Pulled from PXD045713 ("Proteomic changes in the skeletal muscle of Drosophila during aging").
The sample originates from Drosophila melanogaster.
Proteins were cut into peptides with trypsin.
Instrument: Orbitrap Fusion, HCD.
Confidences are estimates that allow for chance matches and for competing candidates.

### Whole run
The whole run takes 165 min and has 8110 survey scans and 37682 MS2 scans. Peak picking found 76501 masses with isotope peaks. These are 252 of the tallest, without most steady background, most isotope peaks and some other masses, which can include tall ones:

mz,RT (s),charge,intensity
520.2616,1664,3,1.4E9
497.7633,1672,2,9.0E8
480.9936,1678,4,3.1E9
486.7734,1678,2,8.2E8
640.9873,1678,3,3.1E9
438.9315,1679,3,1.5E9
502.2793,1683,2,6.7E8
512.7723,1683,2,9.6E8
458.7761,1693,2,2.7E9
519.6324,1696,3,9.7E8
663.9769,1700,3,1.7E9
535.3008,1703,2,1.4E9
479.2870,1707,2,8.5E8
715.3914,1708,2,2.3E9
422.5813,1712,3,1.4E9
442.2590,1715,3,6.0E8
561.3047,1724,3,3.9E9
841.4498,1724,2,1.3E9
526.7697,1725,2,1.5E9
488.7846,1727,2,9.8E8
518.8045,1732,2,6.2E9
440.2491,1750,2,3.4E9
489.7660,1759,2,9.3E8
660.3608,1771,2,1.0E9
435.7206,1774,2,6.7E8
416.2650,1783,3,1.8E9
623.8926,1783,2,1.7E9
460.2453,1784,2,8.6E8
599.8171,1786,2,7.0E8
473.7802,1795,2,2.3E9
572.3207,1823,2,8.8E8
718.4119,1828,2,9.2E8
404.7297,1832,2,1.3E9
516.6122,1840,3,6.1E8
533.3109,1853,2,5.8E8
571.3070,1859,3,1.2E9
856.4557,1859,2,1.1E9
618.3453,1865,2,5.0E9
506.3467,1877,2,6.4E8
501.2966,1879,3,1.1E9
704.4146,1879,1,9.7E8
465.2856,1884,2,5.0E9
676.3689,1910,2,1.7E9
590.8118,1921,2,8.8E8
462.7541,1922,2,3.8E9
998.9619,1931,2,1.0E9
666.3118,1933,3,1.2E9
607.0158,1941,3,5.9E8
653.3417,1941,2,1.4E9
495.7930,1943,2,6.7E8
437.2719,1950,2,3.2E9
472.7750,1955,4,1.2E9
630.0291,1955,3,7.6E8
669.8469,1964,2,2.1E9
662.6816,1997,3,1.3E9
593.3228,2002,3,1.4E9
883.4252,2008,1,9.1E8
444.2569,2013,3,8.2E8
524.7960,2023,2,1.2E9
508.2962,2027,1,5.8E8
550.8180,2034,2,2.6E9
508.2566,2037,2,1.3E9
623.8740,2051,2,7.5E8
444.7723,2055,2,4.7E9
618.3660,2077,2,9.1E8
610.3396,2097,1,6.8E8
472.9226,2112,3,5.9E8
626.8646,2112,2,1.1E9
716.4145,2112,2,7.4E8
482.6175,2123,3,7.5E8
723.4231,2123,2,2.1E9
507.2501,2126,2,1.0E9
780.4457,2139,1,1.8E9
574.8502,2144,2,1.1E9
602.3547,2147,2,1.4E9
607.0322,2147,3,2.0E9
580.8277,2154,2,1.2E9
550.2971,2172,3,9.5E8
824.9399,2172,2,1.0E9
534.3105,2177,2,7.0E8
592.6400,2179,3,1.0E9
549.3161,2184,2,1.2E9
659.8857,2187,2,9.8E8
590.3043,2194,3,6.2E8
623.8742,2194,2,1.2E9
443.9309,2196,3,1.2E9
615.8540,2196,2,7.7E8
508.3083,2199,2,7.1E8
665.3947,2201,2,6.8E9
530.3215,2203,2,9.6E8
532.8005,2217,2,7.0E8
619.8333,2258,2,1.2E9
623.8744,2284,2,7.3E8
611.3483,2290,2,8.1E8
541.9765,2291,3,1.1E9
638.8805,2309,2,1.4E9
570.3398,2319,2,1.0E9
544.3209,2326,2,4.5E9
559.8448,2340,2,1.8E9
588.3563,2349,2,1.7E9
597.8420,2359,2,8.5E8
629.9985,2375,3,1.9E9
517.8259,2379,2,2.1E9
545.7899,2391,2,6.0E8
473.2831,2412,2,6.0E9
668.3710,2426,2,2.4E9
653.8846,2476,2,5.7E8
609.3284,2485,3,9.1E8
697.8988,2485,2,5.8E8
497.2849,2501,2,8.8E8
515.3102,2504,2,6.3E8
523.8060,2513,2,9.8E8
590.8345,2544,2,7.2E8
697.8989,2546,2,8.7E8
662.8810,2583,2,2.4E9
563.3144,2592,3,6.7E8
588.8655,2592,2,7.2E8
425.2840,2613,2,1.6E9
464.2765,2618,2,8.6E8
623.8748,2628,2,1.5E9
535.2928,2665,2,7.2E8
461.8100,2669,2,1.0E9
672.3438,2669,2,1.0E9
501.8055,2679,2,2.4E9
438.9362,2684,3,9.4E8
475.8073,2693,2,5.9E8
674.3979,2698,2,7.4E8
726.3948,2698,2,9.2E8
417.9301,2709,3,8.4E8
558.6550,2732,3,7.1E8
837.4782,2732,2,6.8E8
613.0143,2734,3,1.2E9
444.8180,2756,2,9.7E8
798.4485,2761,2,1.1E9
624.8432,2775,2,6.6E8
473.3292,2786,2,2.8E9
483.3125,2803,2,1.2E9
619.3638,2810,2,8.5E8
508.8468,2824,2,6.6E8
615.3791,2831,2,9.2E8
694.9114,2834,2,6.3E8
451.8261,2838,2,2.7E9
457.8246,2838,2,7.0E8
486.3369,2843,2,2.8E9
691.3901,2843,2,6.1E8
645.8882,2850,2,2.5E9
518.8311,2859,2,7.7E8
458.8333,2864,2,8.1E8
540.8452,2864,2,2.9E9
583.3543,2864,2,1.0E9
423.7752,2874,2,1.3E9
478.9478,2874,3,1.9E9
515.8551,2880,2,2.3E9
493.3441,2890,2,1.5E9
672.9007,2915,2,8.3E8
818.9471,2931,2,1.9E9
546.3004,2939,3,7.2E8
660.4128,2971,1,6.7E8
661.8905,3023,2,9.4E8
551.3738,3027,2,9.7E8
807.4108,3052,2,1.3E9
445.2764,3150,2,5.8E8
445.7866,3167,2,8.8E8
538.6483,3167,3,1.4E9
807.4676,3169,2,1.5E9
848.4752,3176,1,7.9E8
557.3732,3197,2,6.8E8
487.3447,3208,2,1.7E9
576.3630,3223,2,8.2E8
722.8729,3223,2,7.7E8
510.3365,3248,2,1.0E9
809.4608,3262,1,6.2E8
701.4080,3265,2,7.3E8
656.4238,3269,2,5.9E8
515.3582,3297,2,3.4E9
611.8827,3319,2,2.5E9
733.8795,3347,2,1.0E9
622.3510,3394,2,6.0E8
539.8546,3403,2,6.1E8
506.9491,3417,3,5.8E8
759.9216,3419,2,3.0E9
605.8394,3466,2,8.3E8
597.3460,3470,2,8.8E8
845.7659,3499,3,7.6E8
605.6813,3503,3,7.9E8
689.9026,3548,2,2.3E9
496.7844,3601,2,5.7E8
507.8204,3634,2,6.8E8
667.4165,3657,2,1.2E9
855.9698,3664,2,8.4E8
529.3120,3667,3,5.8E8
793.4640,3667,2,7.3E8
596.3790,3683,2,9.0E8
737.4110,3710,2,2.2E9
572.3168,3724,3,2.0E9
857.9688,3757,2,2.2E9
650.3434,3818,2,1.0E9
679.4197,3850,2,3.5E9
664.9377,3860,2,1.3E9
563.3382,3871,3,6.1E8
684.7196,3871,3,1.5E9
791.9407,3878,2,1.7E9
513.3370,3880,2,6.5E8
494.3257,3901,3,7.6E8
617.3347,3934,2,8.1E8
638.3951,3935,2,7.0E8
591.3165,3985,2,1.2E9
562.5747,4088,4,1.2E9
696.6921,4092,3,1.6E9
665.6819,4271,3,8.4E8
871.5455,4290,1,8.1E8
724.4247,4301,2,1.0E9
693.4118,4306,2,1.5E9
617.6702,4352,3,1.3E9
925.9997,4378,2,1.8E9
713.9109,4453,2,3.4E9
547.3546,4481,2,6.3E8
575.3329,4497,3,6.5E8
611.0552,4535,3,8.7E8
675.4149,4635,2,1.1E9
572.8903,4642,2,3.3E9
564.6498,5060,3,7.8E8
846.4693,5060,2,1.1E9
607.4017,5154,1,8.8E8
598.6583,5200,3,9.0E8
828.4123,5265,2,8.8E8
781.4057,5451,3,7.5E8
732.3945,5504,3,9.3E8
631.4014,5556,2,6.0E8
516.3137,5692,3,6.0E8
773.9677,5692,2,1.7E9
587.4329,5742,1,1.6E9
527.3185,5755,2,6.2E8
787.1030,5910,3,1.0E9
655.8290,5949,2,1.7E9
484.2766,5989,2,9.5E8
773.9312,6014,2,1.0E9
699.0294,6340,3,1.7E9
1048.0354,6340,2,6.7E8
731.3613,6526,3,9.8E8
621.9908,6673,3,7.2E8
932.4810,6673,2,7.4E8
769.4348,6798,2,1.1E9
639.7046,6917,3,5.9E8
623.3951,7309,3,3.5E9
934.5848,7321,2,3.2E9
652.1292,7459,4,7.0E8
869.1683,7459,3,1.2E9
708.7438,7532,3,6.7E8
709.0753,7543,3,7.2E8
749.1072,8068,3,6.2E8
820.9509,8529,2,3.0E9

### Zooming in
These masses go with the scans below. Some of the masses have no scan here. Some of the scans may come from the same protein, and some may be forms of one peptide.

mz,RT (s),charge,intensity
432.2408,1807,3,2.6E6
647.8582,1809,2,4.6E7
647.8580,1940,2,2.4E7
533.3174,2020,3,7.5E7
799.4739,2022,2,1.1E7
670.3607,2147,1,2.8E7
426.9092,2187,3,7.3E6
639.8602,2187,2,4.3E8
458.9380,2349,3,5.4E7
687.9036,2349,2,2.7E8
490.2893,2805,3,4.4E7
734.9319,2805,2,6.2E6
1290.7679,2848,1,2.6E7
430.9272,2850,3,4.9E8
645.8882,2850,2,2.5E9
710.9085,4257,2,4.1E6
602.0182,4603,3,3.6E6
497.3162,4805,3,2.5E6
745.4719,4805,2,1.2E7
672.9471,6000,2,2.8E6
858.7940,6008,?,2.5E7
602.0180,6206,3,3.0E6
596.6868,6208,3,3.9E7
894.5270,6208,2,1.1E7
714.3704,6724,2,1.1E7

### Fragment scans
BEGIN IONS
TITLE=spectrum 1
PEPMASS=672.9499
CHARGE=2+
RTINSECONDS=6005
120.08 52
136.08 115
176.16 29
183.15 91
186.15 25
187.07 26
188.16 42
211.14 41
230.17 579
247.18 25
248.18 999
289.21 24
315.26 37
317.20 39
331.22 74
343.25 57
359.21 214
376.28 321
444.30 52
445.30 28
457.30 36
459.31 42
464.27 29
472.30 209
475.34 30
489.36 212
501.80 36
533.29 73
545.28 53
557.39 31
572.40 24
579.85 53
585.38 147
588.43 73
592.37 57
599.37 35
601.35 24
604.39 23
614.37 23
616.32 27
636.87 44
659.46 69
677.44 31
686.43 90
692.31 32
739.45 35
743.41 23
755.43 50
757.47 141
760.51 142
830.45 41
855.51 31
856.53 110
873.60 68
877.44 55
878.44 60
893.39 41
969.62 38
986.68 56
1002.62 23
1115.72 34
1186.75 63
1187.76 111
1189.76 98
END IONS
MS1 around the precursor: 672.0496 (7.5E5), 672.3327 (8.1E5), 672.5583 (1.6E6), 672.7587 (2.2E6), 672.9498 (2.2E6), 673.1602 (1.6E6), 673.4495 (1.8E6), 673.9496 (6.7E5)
Fragment annotation: y1 (376.28); y2 (489.36); y3 (588.43); y4 (659.46); y5 (760.51); y6 (873.60); y7 (986.68); b1 (359.21); b2 (472.30); b3 (585.38); b4 (686.43); b5 (757.47); b6 (856.53); b7 (969.62); b5-H2O (739.45); a1 (331.22); a2 (444.30); a3 (557.39); whole tag (230.17)
Sequence: [TMT6plex]-ELITAVLK[TMT6plex], 99%

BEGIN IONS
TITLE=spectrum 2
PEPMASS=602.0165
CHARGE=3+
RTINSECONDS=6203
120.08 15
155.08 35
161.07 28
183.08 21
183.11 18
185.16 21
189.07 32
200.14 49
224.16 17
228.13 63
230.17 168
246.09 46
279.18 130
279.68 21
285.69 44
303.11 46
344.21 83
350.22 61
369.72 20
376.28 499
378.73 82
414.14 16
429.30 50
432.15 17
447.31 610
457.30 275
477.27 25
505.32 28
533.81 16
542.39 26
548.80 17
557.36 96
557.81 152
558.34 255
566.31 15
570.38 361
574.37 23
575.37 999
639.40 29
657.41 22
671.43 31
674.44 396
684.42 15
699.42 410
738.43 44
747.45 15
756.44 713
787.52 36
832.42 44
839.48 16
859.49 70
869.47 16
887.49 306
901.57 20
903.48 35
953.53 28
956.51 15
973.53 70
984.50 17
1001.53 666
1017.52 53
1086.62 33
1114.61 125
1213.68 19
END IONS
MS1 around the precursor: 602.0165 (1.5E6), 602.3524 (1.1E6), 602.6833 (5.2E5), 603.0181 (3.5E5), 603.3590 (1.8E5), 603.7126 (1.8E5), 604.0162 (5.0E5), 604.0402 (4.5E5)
Fragment annotation: y1 (376.28); y2 (447.31); y2^2 (224.16); y3 (575.37); y4 (674.44); y5 (787.52); y6 (901.57); b1 (344.21); b2 (457.30); b3 (570.38); b4 (699.42); b5 (756.44); b6 (903.48); b7 (1017.52); y3-H2O (557.36); y3-NH3 (558.34); y3-NH3^2 (279.68); y4-NH3 (657.41); b5-H2O (738.43); b6-CH4SO (839.48); b7-CH4SO (953.53); a2 (429.30); a3 (542.39); a4 (671.43); int. NL-CO (200.14); int. NL (228.13); whole tag (230.17)
Sequence: [TMT6plex]-NLLEGM[Oxidation]NLVQAK[TMT6plex], 99%

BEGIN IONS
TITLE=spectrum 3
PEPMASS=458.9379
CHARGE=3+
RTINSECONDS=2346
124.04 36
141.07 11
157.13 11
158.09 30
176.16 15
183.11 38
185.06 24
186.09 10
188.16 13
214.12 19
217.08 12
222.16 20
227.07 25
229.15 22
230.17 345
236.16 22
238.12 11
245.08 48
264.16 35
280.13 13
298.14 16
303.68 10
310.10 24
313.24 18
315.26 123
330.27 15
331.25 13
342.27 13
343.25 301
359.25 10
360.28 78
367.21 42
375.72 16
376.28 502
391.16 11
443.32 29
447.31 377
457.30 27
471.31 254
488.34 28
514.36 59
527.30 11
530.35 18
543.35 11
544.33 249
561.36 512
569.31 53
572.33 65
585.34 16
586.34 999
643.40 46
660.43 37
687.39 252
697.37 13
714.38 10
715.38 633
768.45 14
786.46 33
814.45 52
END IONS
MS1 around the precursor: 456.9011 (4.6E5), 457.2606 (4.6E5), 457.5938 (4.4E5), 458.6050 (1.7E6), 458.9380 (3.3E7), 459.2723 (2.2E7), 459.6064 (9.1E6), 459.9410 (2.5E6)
Fragment annotation: y1 (376.28); y2 (447.31); y3 (561.36); y4 (660.43); b1 (343.25); b2 (471.31); b3 (586.34); b4 (715.38); b5 (814.45); y1-NH3 (359.25); y3-H2O (543.35); y3-NH3 (544.33); y4-NH3 (643.40); b3-NH3 (569.31); b4-H2O (697.37); a1 (315.26); a2 (443.32); a4 (687.39); a5 (786.46); int. NA-CO (158.09); int. NA (186.09); int. VN (214.12); int. DE-CO (217.08); int. DE-H2O (227.07); int. DE (245.08); whole tag (230.17)
Sequence: [TMT6plex]-IQDEVNAK[TMT6plex], 99%

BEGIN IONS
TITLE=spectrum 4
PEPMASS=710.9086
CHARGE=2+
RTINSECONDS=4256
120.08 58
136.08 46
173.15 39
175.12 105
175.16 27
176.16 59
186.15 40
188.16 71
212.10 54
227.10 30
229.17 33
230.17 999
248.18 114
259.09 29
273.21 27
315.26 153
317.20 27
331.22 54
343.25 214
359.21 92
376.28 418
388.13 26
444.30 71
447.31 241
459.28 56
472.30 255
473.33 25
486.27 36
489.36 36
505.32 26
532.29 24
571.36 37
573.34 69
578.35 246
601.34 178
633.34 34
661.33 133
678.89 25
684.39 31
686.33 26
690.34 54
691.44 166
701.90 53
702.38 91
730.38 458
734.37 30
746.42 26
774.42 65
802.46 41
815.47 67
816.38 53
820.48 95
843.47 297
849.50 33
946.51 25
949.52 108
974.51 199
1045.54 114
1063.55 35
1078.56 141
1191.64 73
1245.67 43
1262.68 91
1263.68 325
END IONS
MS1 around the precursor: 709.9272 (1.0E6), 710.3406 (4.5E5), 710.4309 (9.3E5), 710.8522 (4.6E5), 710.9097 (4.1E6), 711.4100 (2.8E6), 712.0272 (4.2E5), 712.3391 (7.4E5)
Fragment annotation: y1 (376.28); y2 (447.31); y3 (578.35); y4 (691.44); y5 (820.48); y6 (949.52); y7 (1078.56); b1 (343.25); b2 (472.30); b3 (601.34); b4 (730.38); b5 (843.47); b6 (974.51); b7 (1045.54); a1 (315.26); a2 (444.30); a3 (573.34); a4 (702.38); a5 (815.47); a6 (946.51); parent-H2O^2 (701.90); int. EE (259.09); int. EEE (388.13); whole tag (230.17)
Sequence: [TMT6plex]-LEEEIMAK[TMT6plex], 99%

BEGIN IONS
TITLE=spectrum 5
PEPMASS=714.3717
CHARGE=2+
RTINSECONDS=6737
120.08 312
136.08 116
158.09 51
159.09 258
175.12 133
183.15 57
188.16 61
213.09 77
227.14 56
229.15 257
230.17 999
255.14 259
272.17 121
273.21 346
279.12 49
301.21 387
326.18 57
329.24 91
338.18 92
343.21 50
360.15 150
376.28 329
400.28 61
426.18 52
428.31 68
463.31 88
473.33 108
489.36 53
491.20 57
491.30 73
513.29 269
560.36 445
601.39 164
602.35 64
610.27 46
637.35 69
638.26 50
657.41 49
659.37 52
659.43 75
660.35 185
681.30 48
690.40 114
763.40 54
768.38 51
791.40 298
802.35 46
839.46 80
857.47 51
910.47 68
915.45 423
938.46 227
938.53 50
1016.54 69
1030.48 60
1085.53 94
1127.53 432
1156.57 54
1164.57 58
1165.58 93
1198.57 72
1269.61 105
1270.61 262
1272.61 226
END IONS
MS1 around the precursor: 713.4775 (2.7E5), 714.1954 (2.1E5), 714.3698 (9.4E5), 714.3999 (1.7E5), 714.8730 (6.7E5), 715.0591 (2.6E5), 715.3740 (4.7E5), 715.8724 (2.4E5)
Fragment annotation: y1 (175.12); y2 (272.17); y3 (343.21); y5 (637.35); y6 (768.38); y7 (915.45); y8 (1030.48); y9 (1127.53); b1 (301.21); b3 (513.29); b4 (660.35); b5 (791.40); b6 (938.46); b7 (1085.53); b8 (1156.57); y1-NH3 (158.09); y2-NH3 (255.14); y3-NH3 (326.18); a1 (273.21); a5 (763.40); a6 (910.47); int. PD (213.09); int. FM (279.12); int. PDF (360.15); int. FMF (426.18); int. PDFM (491.20); int. PDFMF (638.26); imm(F) (120.08); whole tag (230.17)
Sequence: [TMT6plex]-APDFMFFAPR, 99%

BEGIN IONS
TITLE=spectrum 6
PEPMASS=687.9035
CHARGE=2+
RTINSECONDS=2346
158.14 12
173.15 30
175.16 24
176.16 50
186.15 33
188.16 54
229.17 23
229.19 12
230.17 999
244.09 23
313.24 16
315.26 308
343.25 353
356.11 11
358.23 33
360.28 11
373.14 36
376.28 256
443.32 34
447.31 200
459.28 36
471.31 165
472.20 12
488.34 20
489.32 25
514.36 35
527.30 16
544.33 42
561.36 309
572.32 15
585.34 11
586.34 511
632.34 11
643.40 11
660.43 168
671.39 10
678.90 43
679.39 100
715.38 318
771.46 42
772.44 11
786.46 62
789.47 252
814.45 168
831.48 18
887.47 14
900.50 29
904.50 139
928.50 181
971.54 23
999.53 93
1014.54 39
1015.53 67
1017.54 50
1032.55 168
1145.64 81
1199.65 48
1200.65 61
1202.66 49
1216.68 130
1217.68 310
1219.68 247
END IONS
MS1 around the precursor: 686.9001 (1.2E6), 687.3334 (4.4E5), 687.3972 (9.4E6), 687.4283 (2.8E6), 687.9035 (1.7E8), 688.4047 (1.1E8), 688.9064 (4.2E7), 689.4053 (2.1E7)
The same neutral mass as scan 3, in a different charge state and at about the same time. Shared peaks include scan 3's b2, b3, b4, b5, y1, y2, y3 and y4.
Fragment annotation: y1 (376.28); y2 (447.31); y3 (561.36); y4 (660.43); y5 (789.47); y6 (904.50); y7 (1032.55); b1 (343.25); b2 (471.31); b3 (586.34); b4 (715.38); b5 (814.45); b6 (928.50); b7 (999.53); y3-NH3 (544.33); y4-NH3 (643.40); y5-H2O (771.46); y5-NH3 (772.44); y6-NH3 (887.47); y7-H2O (1014.54); y7-NH3 (1015.53); a1 (315.26); a2 (443.32); a5 (786.46); a6 (900.50); a7 (971.54); parent-H2O^2 (678.90); parent-NH3^2 (679.39); int. QD (244.09); int. QDE (373.14); int. QDEV (472.20); whole tag (230.17)
Sequence: [TMT6plex]-IQDEVNAK[TMT6plex], 99%

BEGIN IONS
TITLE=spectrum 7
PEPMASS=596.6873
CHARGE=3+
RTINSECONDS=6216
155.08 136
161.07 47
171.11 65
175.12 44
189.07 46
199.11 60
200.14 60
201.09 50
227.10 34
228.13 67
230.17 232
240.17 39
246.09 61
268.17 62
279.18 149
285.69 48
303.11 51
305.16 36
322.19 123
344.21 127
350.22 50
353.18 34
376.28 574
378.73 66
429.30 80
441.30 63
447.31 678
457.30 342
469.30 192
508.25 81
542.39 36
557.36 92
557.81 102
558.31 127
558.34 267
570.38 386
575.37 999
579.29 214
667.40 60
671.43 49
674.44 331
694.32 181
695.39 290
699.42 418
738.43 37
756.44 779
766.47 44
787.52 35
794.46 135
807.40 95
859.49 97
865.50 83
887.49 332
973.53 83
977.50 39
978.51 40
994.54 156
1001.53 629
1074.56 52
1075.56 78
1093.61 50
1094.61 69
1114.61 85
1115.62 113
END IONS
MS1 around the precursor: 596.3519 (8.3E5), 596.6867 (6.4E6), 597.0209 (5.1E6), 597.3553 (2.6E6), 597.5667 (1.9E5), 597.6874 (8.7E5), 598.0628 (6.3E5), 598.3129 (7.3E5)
Relative to scan 2, the neutral mass is about 15.99 Da lighter. Recurring here: scan 2's b3, b4, b5, y1, y2, y3, y4 and y5. Shifted by that mass: that scan's b6 to 887.49, b7 to 1001.53.
Fragment annotation: y1 (376.28); y2 (447.31); y3 (575.37); y4 (674.44); y5 (787.52); b1 (344.21); b2 (457.30); b3 (570.38); b4 (699.42); b5 (756.44); b6 (887.49); b7 (1001.53); b8 (1114.61); y3-H2O (557.36); y3-NH3 (558.34); b5-H2O (738.43); a2 (429.30); a3 (542.39); a4 (671.43); a6 (859.49); a7 (973.53); int. GM-CO (161.07); int. GM (189.07); int. NL-CO (200.14); int. NL (228.13); int. MN (246.09); int. GMN (303.11); whole tag (230.17); b8+i (1115.62)
Sequence: [TMT6plex]-NLLEGMNLVQAK[TMT6plex], 99%

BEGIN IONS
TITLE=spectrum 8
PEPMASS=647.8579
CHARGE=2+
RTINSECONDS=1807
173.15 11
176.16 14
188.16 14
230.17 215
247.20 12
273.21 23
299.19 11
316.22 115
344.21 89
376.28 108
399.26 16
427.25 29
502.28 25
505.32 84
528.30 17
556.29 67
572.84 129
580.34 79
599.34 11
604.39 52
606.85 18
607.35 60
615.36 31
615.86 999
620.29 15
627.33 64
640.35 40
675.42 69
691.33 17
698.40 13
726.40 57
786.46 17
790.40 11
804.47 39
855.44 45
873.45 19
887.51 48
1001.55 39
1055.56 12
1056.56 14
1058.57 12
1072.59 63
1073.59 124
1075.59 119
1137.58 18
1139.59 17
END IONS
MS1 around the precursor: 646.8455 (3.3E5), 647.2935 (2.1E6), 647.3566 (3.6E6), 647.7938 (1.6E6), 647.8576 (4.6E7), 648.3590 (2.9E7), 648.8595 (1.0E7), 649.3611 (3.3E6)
Fragment annotation: y1 (376.28); y2 (505.32); y3 (604.39); y4 (675.42); y5 (804.47); b1 (344.21); b3 (620.29); b4 (691.33); b5 (790.40); y5-H2O (786.46); y6-CH4SO (887.51); b2-CH4SO (427.25); b3-CH4SO (556.29); b4-CH4SO (627.33); b5-CH4SO (726.40); b6-CH4SO (855.44); a1 (316.22); parent-CH4SO^2 (615.86); whole tag (230.17)
Sequence: [TMT6plex]-NM[Oxidation]EAVEK[TMT6plex], 99%

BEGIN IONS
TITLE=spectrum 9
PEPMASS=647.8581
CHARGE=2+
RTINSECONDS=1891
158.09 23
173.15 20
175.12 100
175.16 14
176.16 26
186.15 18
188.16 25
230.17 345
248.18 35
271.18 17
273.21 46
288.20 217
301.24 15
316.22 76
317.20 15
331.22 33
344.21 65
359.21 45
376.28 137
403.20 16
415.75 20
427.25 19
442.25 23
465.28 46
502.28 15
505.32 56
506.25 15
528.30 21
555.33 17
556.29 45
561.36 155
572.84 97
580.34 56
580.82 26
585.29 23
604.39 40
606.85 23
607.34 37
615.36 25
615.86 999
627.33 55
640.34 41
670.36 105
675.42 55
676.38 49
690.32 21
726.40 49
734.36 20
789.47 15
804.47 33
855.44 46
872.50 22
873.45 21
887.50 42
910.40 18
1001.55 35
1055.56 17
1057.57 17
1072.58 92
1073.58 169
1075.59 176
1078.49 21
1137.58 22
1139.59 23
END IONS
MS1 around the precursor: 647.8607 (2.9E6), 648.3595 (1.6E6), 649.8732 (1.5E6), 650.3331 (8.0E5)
Same precursor as scan 8. The peaks in common include scan 8's b1, y1, y2, y3, y4 and y5.
Fragment annotation: y1 (376.28); y2 (505.32); y3 (604.39); y4 (675.42); y5 (804.47); b1 (344.21); y6-CH4SO (887.50); b2-CH4SO (427.25); b3-CH4SO (556.29); b4-CH4SO (627.33); b5-CH4SO (726.40); b6-CH4SO (855.44); a1 (316.22); parent-CH4SO^2 (615.86); whole tag (230.17)
Sequence: [TMT6plex]-NM[Oxidation]EAVEK[TMT6plex], 90%

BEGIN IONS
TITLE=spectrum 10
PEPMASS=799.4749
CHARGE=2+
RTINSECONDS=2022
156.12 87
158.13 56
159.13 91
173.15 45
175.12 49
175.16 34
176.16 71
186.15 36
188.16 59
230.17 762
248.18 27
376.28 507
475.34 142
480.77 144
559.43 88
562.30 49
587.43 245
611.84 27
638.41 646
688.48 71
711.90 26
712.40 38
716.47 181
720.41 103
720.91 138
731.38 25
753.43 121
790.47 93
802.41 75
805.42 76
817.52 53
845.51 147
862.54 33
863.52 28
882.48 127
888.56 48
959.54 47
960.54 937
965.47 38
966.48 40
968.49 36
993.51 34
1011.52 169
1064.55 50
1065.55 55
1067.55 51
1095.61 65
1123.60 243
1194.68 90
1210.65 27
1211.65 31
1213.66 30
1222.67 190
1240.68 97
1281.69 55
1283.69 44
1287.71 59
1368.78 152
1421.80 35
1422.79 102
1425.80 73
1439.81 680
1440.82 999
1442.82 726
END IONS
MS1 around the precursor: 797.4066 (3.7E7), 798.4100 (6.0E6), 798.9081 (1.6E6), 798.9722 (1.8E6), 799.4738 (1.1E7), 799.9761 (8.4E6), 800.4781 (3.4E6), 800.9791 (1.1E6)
Fragment annotation: y1 (376.28); y2 (475.34); y3 (638.41); y4 (753.43); y5 (882.48); y6 (1011.52); b1 (587.43); b2 (716.47); b3 (845.51); b4 (960.54); b4^2 (480.77); b5 (1123.60); b5^2 (562.30); b6 (1222.67); b6^2 (611.84); y6-H2O (993.51); a1 (559.43); a2 (688.48); a3 (817.52); a5 (1095.61); a6 (1194.68); parent-H2O^2 (790.47); whole tag (230.17)
Sequence: [TMT6plex]-K[TMT6plex]EEDYVK[TMT6plex], 99%

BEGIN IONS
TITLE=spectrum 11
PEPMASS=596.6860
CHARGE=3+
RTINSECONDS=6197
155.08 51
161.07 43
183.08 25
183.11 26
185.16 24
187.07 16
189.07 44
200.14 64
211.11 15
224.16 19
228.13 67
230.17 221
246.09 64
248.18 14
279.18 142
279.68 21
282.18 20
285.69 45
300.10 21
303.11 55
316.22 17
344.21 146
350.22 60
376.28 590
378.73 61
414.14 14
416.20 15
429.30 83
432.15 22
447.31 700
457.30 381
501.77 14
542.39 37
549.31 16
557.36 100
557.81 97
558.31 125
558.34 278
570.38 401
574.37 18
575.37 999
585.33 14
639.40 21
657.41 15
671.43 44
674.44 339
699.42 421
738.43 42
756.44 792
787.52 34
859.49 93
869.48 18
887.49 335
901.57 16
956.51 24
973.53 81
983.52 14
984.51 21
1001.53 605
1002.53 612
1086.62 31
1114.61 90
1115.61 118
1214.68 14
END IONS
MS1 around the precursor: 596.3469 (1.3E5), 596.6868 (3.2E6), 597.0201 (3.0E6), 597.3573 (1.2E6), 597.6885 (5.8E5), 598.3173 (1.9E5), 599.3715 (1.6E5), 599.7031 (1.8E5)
The same precursor as scan 7 and at about the same time. Recurring here: scan 7's b6, b7, b8, y1, y2, y3, y4 and y5.
Fragment annotation: y1 (376.28); y2 (447.31); y2^2 (224.16); y3 (575.37); y4 (674.44); y5 (787.52); y6 (901.57); b1 (344.21); b2 (457.30); b3 (570.38); b4 (699.42); b5 (756.44); b6 (887.49); b7 (1001.53); b8 (1114.61); y3-H2O (557.36); y3-NH3 (558.34); y3-NH3^2 (279.68); y4-NH3 (657.41); b5-H2O (738.43); b6-H2O (869.48); b7-H2O (983.52); b7-NH3 (984.51); a1 (316.22); a2 (429.30); a3 (542.39); a4 (671.43); a6 (859.49); a7 (973.53); a8 (1086.62); int. GM-CO (161.07); int. EG (187.07); int. GM (189.07); int. NL-CO (200.14); int. NL (228.13); int. MN (246.09); int. GMN (303.11); int. GMNL (416.20); int. EGMN (432.15); whole tag (230.17); b7+i (1002.53); b8+i (1115.61)
Sequence: [TMT6plex]-NLLEGMNLVQAK[TMT6plex], 99%

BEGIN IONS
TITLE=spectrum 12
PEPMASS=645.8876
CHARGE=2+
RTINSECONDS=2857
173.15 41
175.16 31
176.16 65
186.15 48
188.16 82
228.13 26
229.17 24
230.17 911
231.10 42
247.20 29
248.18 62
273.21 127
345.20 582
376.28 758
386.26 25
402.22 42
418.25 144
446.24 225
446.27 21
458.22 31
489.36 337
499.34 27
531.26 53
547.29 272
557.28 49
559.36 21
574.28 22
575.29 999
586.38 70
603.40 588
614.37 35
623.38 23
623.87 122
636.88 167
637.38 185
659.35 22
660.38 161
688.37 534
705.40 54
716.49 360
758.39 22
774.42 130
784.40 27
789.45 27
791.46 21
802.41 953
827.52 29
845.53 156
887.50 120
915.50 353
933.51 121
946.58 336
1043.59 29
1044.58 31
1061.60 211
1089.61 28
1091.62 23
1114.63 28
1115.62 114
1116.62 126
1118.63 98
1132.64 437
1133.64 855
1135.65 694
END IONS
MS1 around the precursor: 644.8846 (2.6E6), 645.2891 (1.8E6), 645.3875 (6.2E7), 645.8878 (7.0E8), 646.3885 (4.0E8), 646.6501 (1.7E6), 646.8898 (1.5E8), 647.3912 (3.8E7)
Fragment annotation: y1 (376.28); y2 (489.36); y3 (603.40); y4 (716.49); y5 (845.53); y6 (946.58); b1 (345.20); b2 (446.24); b3 (575.29); b4 (688.37); b5 (802.41); b6 (915.50); y3-NH3 (586.38); y5-H2O (827.52); b3-H2O (557.28); b5-H2O (784.40); a2 (418.25); a3 (547.29); a4 (660.38); a5 (774.42); a6 (887.50); parent-H2O^2 (636.88); parent-NH3^2 (637.38); int. IN (228.13); int. TE (231.10); int. TEIN (458.22); whole tag (230.17)
Sequence: [TMT6plex]-DTEINIK[TMT6plex], 99%

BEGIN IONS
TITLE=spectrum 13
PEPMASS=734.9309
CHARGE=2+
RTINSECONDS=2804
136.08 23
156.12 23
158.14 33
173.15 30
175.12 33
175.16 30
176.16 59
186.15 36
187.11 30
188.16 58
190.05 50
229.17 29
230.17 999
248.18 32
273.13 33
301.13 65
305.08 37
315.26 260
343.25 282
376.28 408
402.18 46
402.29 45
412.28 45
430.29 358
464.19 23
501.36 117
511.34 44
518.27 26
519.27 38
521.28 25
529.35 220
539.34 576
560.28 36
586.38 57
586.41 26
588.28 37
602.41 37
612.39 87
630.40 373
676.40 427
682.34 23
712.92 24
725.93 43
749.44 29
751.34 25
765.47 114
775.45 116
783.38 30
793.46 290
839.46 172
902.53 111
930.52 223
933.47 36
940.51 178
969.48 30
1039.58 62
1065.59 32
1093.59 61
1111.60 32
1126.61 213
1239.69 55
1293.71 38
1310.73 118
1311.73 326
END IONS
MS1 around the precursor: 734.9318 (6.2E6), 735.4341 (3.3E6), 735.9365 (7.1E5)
Fragment annotation: y1 (376.28); y2 (539.34); y3 (676.40); y4 (839.46); y5 (940.51); y6 (1039.58); y7 (1126.61); b1 (343.25); b2 (430.29); b3 (529.35); b4 (630.40); b5 (793.46); b6 (930.52); b7 (1093.59); b2-H2O (412.28); b3-H2O (511.34); b4-H2O (612.39); b5-H2O (775.45); a1 (315.26); a2 (402.29); a3 (501.36); a4 (602.41); a5 (765.47); a6 (902.53); a7 (1065.59); parent-H2O^2 (725.93); int. SV (187.11); int. YH-CO (273.13); int. YH (301.13); int. TYH (402.18); int. YHY (464.19); imm(Y) (136.08); whole tag (230.17)
Sequence: [TMT6plex]-ISVTYHYK[TMT6plex], 99%

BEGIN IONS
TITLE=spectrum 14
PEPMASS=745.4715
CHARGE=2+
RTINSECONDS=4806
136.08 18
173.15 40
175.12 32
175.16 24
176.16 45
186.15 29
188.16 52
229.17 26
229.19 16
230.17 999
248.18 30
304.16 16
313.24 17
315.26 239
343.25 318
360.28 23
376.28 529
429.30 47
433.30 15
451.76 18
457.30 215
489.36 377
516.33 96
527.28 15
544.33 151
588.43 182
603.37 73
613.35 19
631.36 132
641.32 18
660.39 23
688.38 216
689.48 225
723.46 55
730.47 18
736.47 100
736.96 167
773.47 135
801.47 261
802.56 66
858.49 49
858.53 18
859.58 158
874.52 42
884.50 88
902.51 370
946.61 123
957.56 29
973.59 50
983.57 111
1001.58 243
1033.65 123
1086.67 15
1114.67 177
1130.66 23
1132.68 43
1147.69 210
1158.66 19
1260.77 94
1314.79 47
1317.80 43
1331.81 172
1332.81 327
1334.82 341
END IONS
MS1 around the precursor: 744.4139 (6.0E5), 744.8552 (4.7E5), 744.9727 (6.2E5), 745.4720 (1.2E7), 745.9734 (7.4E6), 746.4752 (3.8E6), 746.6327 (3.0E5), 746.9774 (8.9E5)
Fragment annotation: y1 (376.28); y2 (489.36); y3 (588.43); y4 (689.48); y5 (802.56); y6 (859.58); y7 (946.61); y8 (1033.65); y9 (1147.69); b1 (343.25); b2 (457.30); b3 (544.33); b4 (631.36); b5 (688.38); b6 (801.47); b7 (902.51); b8 (1001.58); b9 (1114.67); y9-NH3 (1130.66); b4-H2O (613.35); b7-H2O (884.50); b8-H2O (983.57); a1 (315.26); a2 (429.30); a3 (516.33); a4 (603.37); a5 (660.39); a6 (773.47); a7 (874.52); a8 (973.59); a9 (1086.67); parent-H2O^2 (736.47); parent-NH3^2 (736.96); whole tag (230.17)
Sequence: [TMT6plex]-LNSSGLTVLK[TMT6plex], 99%

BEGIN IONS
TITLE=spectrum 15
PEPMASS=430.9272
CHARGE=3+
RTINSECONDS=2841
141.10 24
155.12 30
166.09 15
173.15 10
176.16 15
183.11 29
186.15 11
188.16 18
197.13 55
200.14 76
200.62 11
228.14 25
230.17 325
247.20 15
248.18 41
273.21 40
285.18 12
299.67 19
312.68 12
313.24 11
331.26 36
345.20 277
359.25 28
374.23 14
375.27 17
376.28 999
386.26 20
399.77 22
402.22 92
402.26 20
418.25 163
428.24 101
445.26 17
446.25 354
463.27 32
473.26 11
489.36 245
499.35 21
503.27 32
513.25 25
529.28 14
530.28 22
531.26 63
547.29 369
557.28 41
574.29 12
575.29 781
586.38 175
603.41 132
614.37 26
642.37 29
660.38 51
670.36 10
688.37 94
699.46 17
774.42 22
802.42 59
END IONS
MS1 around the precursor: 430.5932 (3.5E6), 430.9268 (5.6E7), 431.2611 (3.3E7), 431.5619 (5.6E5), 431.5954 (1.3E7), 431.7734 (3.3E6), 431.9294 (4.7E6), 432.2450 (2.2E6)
The same neutral mass as scan 12, in a different charge state and at about the same time. Shared peaks include that scan's b1, b2, b3, b4, b5, y1, y2 and y3.
Fragment annotation: y1 (376.28); y2 (489.36); y3 (603.41); b1 (345.20); b2 (446.25); b3 (575.29); b4 (688.37); b5 (802.42); y1-NH3 (359.25); y3-NH3 (586.38); y4-NH3 (699.46); b2-H2O (428.24); b3-H2O (557.28); b4-H2O (670.36); a2 (418.25); a3 (547.29); a4 (660.38); a5 (774.42); int. IN-CO (200.14); int. IN (228.14); whole tag (230.17)
Sequence: [TMT6plex]-DTEINIK[TMT6plex], 99%

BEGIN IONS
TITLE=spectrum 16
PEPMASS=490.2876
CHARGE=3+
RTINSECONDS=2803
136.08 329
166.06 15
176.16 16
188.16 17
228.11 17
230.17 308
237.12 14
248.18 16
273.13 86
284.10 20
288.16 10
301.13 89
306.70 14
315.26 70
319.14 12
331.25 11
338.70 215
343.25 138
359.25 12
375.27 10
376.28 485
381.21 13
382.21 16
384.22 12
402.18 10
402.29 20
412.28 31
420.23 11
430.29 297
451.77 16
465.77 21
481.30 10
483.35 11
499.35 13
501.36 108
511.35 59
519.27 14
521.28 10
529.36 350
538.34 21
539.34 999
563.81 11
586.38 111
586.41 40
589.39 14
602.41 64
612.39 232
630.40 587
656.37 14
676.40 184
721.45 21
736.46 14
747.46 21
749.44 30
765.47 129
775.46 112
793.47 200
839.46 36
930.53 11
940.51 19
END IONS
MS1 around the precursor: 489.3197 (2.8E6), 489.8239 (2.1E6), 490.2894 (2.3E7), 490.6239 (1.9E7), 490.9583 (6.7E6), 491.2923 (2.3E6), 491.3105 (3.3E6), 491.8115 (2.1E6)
Same neutral mass as scan 13, in a different charge state and at about the same time. Recurring here: scan 13's b4, b5, b6, y1, y2, y3, y4 and y5.
Fragment annotation: y1 (376.28); y2 (539.34); y3 (676.40); y3^2 (338.70); y4 (839.46); y4^2 (420.23); y5 (940.51); y7^2 (563.81); b1 (343.25); b2 (430.29); b3 (529.36); b4 (630.40); b5 (793.47); b6 (930.53); b6^2 (465.77); y1-NH3 (359.25); b2-H2O (412.28); b3-H2O (511.35); b4-H2O (612.39); b5-H2O (775.46); a1 (315.26); a2 (402.29); a3 (501.36); a4 (602.41); a5 (765.47); int. YH-CO (273.13); int. SVT (288.16); int. YH (301.13); int. TYH (402.18); imm(Y) (136.08); whole tag (230.17)
Sequence: [TMT6plex]-ISVTYHYK[TMT6plex], 90%

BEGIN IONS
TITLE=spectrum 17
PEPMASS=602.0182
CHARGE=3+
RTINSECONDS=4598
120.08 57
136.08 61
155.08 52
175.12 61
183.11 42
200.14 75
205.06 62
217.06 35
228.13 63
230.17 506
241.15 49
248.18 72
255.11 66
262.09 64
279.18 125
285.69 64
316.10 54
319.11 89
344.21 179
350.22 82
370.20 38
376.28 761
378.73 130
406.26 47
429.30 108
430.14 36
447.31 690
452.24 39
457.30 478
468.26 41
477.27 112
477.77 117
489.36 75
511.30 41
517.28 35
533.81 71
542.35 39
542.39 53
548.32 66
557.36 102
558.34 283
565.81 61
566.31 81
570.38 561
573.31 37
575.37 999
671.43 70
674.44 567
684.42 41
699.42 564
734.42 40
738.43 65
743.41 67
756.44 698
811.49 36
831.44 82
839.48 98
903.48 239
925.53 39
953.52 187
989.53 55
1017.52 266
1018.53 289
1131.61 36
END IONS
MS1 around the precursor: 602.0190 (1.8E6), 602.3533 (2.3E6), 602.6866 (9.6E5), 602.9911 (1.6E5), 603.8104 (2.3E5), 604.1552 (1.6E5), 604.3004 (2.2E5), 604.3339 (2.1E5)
Same precursor as scan 2, but 27 min earlier. The peaks in common include that scan's b4, b5, b6, b7, y1, y2, y3 and y4.
Fragment annotation: y1 (376.28); y2 (447.31); y3 (575.37); y4 (674.44); b1 (344.21); b2 (457.30); b3 (570.38); b4 (699.42); b5 (756.44); b6 (903.48); b7 (1017.52); y3-H2O (557.36); y3-NH3 (558.34); b5-H2O (738.43); b6-CH4SO (839.48); b7-CH4SO (953.52); a2 (429.30); a3 (542.39); a4 (671.43); a7 (989.53); int. NL-CO (200.14); int. GM[Oxidation] (205.06); int. NL (228.13); int. M[Oxidation]N (262.09); int. GM[Oxidation]N (319.11); whole tag (230.17); b7+i (1018.53)
Sequence: [TMT6plex]-NLLEGM[Oxidation]NLVQAK[TMT6plex], 99%

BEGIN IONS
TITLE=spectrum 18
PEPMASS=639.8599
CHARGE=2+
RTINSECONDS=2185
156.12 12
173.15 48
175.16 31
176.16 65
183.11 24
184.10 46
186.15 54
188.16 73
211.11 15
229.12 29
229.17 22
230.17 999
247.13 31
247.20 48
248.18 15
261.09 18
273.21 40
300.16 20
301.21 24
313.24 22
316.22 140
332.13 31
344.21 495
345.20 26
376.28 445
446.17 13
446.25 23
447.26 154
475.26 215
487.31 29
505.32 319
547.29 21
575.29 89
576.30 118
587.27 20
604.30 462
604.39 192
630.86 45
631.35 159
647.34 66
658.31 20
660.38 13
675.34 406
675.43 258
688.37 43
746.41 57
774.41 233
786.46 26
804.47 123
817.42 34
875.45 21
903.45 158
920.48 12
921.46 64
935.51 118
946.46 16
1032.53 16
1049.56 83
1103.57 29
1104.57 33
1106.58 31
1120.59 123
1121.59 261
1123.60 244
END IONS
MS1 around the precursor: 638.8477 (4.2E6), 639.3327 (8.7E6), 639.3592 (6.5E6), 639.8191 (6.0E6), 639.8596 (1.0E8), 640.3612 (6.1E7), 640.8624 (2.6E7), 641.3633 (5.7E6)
Compared with scan 8, this peptide measures about 16.00 Da lighter. Shared peaks include that scan's b1, y1, y2, y3, y4 and y5. Moved by the same mass: scan 8's b3 to 604.30, b4 to 675.34, b5 to 774.41.
Fragment annotation: y1 (376.28); y2 (505.32); y3 (604.39); y4 (675.43); y5 (804.47); y6 (935.51); b1 (344.21); b2 (475.26); b3 (604.30); b4 (675.34); b5 (774.41); b6 (903.45); y2-H2O (487.31); y5-H2O (786.46); b3-NH3 (587.27); b4-NH3 (658.31); a1 (316.22); a2 (447.26); a3 (576.30); a4 (647.34); a5 (746.41); a6 (875.45); parent-H2O^2 (630.86); parent-NH3^2 (631.35); int. VE-H2O (211.11); int. VE (229.12); int. ME (261.09); int. EAV (300.16); int. MEA (332.13); whole tag (230.17)
Sequence: [TMT6plex]-NMEAVEK[TMT6plex], 99%

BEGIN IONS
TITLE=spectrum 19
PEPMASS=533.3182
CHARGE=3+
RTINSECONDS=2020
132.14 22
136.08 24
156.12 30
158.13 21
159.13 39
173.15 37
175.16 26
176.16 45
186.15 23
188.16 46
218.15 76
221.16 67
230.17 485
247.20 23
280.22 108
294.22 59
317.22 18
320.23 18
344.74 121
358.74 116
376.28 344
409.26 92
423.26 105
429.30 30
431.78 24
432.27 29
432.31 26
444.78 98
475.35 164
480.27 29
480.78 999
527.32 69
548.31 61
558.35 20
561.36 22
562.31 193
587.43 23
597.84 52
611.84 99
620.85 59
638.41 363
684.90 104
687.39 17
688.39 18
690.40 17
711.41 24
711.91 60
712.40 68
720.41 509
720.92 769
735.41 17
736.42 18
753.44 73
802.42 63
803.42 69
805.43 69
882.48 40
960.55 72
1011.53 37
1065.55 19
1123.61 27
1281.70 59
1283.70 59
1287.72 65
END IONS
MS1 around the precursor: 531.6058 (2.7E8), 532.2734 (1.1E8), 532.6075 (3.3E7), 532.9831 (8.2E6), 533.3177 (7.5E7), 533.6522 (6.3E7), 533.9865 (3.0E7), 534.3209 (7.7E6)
The same neutral mass as scan 10, in a different charge state and at about the same time. Recurring here: that scan's b5^2, b6^2, y1, y2, y3, y4, y5 and y6.
Fragment annotation: y1 (376.28); y2 (475.35); y3 (638.41); y4 (753.44); y5 (882.48); y6 (1011.53); b1 (587.43); b1^2 (294.22); b2^2 (358.74); b3^2 (423.26); b4 (960.55); b4^2 (480.78); b5 (1123.61); b5^2 (562.31); b6^2 (611.84); y4-NH3 (736.42); parent-H2O^3 (527.32); imm(Y) (136.08); whole tag (230.17)
Sequence: [TMT6plex]-K[TMT6plex]EEDYVK[TMT6plex], 99%

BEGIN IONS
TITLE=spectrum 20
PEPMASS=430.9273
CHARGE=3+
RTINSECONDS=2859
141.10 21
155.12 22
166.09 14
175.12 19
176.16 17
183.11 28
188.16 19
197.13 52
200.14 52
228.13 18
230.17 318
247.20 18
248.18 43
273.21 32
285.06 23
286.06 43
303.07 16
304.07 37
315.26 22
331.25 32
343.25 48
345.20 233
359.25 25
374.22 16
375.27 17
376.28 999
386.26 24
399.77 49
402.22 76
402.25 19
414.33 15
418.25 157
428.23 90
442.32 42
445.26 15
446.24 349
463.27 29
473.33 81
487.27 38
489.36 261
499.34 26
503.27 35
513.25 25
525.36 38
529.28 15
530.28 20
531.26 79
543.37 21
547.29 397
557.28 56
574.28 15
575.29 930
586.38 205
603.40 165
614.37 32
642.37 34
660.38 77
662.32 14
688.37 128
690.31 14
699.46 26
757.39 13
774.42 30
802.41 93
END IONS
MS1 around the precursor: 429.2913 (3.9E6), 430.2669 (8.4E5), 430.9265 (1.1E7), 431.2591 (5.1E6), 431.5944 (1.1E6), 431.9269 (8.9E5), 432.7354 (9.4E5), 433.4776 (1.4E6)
The same precursor as scan 15 and at about the same time. Shared peaks include that scan's b1, b2, b3, b4, b5, y1, y2 and y3.
Fragment annotation: y1 (376.28); y2 (489.36); y3 (603.40); b1 (345.20); b2 (446.24); b3 (575.29); b4 (688.37); b5 (802.41); y1-NH3 (359.25); y3-NH3 (586.38); y4-NH3 (699.46); b2-H2O (428.23); b3-H2O (557.28); a2 (418.25); a3 (547.29); a4 (660.38); a5 (774.42); int. IN-CO (200.14); int. IN (228.13); whole tag (230.17)
Sequence: [TMT6plex]-DTEINIK[TMT6plex], 99%

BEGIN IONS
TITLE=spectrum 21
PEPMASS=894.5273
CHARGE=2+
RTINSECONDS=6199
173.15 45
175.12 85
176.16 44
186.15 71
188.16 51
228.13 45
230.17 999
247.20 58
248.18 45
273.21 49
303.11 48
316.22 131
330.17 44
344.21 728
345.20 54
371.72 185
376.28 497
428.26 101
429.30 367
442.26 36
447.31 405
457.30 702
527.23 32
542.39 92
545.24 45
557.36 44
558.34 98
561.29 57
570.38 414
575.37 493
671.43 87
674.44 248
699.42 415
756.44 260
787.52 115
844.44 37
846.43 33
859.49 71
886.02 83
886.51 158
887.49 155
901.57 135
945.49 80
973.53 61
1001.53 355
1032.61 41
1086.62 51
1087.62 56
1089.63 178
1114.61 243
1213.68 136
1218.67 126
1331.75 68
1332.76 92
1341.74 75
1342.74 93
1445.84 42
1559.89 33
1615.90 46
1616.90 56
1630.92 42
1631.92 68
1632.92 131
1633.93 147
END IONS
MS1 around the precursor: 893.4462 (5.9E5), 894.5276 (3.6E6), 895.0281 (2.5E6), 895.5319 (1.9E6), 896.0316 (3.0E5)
The same neutral mass as scan 7, in a different charge state and at about the same time. The peaks in common include that scan's b6, b7, b8, y1, y2, y3, y4 and y5.
Fragment annotation: y1 (376.28); y2 (447.31); y3 (575.37); y4 (674.44); y5 (787.52); y6 (901.57); y7 (1032.61); y8 (1089.63); y9 (1218.67); y10 (1331.75); b1 (344.21); b2 (457.30); b3 (570.38); b4 (699.42); b5 (756.44); b6 (887.49); b7 (1001.53); b8 (1114.61); b9 (1213.68); b10 (1341.74); y3-H2O (557.36); y3-NH3 (558.34); a1 (316.22); a2 (429.30); a3 (542.39); a4 (671.43); a6 (859.49); a7 (973.53); a8 (1086.62); parent-NH3^2 (886.02); int. NL (228.13); int. GMN (303.11); whole tag (230.17); parent-NH3^2+i (886.51); a8+i (1087.62); y10+i (1332.76); b10+i (1342.74)
Sequence: [TMT6plex]-NLLEGMNLVQAK[TMT6plex], 99%

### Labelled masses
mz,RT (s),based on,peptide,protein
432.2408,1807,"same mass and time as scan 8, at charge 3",[TMT6plex]-NM[Oxidation]EAVEK[TMT6plex],Moe
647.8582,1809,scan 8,[TMT6plex]-NM[Oxidation]EAVEK[TMT6plex],Moe
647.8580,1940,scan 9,[TMT6plex]-NM[Oxidation]EAVEK[TMT6plex],Moe
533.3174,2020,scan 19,[TMT6plex]-K[TMT6plex]EEDYVK[TMT6plex],Tppl
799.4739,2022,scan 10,[TMT6plex]-K[TMT6plex]EEDYVK[TMT6plex],Tppl
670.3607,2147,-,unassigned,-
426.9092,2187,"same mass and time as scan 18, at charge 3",[TMT6plex]-NMEAVEK[TMT6plex],Moe
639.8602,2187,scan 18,[TMT6plex]-NMEAVEK[TMT6plex],Moe
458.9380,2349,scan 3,[TMT6plex]-IQDEVNAK[TMT6plex],Moe
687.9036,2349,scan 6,[TMT6plex]-IQDEVNAK[TMT6plex],Moe
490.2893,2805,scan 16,[TMT6plex]-ISVTYHYK[TMT6plex],Tppl
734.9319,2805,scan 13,[TMT6plex]-ISVTYHYK[TMT6plex],Tppl
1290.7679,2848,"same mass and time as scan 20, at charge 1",[TMT6plex]-DTEINIK[TMT6plex],Tppl
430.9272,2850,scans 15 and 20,[TMT6plex]-DTEINIK[TMT6plex],Tppl
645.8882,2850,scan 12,[TMT6plex]-DTEINIK[TMT6plex],Tppl
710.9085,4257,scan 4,[TMT6plex]-LEEEIMAK[TMT6plex],Moe
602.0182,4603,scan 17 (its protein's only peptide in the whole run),[TMT6plex]-NLLEGM[Oxidation]NLVQAK[TMT6plex],mRpL12 (rests on one peptide)
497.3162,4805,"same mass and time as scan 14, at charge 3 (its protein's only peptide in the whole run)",[TMT6plex]-LNSSGLTVLK[TMT6plex],mip120 (rests on one peptide)
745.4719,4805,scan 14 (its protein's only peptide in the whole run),[TMT6plex]-LNSSGLTVLK[TMT6plex],mip120 (rests on one peptide)
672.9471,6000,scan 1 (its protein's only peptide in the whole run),[TMT6plex]-ELITAVLK[TMT6plex],kis (rests on one peptide)
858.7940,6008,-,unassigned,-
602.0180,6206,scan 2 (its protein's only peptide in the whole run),[TMT6plex]-NLLEGM[Oxidation]NLVQAK[TMT6plex],mRpL12 (rests on one peptide)
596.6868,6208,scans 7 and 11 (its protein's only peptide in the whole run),[TMT6plex]-NLLEGMNLVQAK[TMT6plex],mRpL12 (rests on one peptide)
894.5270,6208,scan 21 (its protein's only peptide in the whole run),[TMT6plex]-NLLEGMNLVQAK[TMT6plex],mRpL12 (rests on one peptide)
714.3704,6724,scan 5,[TMT6plex]-APDFMFFAPR,Moe

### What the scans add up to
- Scans 3, 4, 5, 6, 8, 9 and 18: 4 peptides of Moesin/ezrin/radixin homolog 1 (Moe, P46150). These scans cover residues 265-274, 402-408, 411-418 and 425-432 of its 578 residues.
- Scans 10, 12, 13, 15, 16, 19 and 20: 3 peptides of Trehalose 6-phosphate phosphatase (Tppl, Q9VM18). These scans cover residues 12-18, 54-60 and 143-150 of its 276 residues.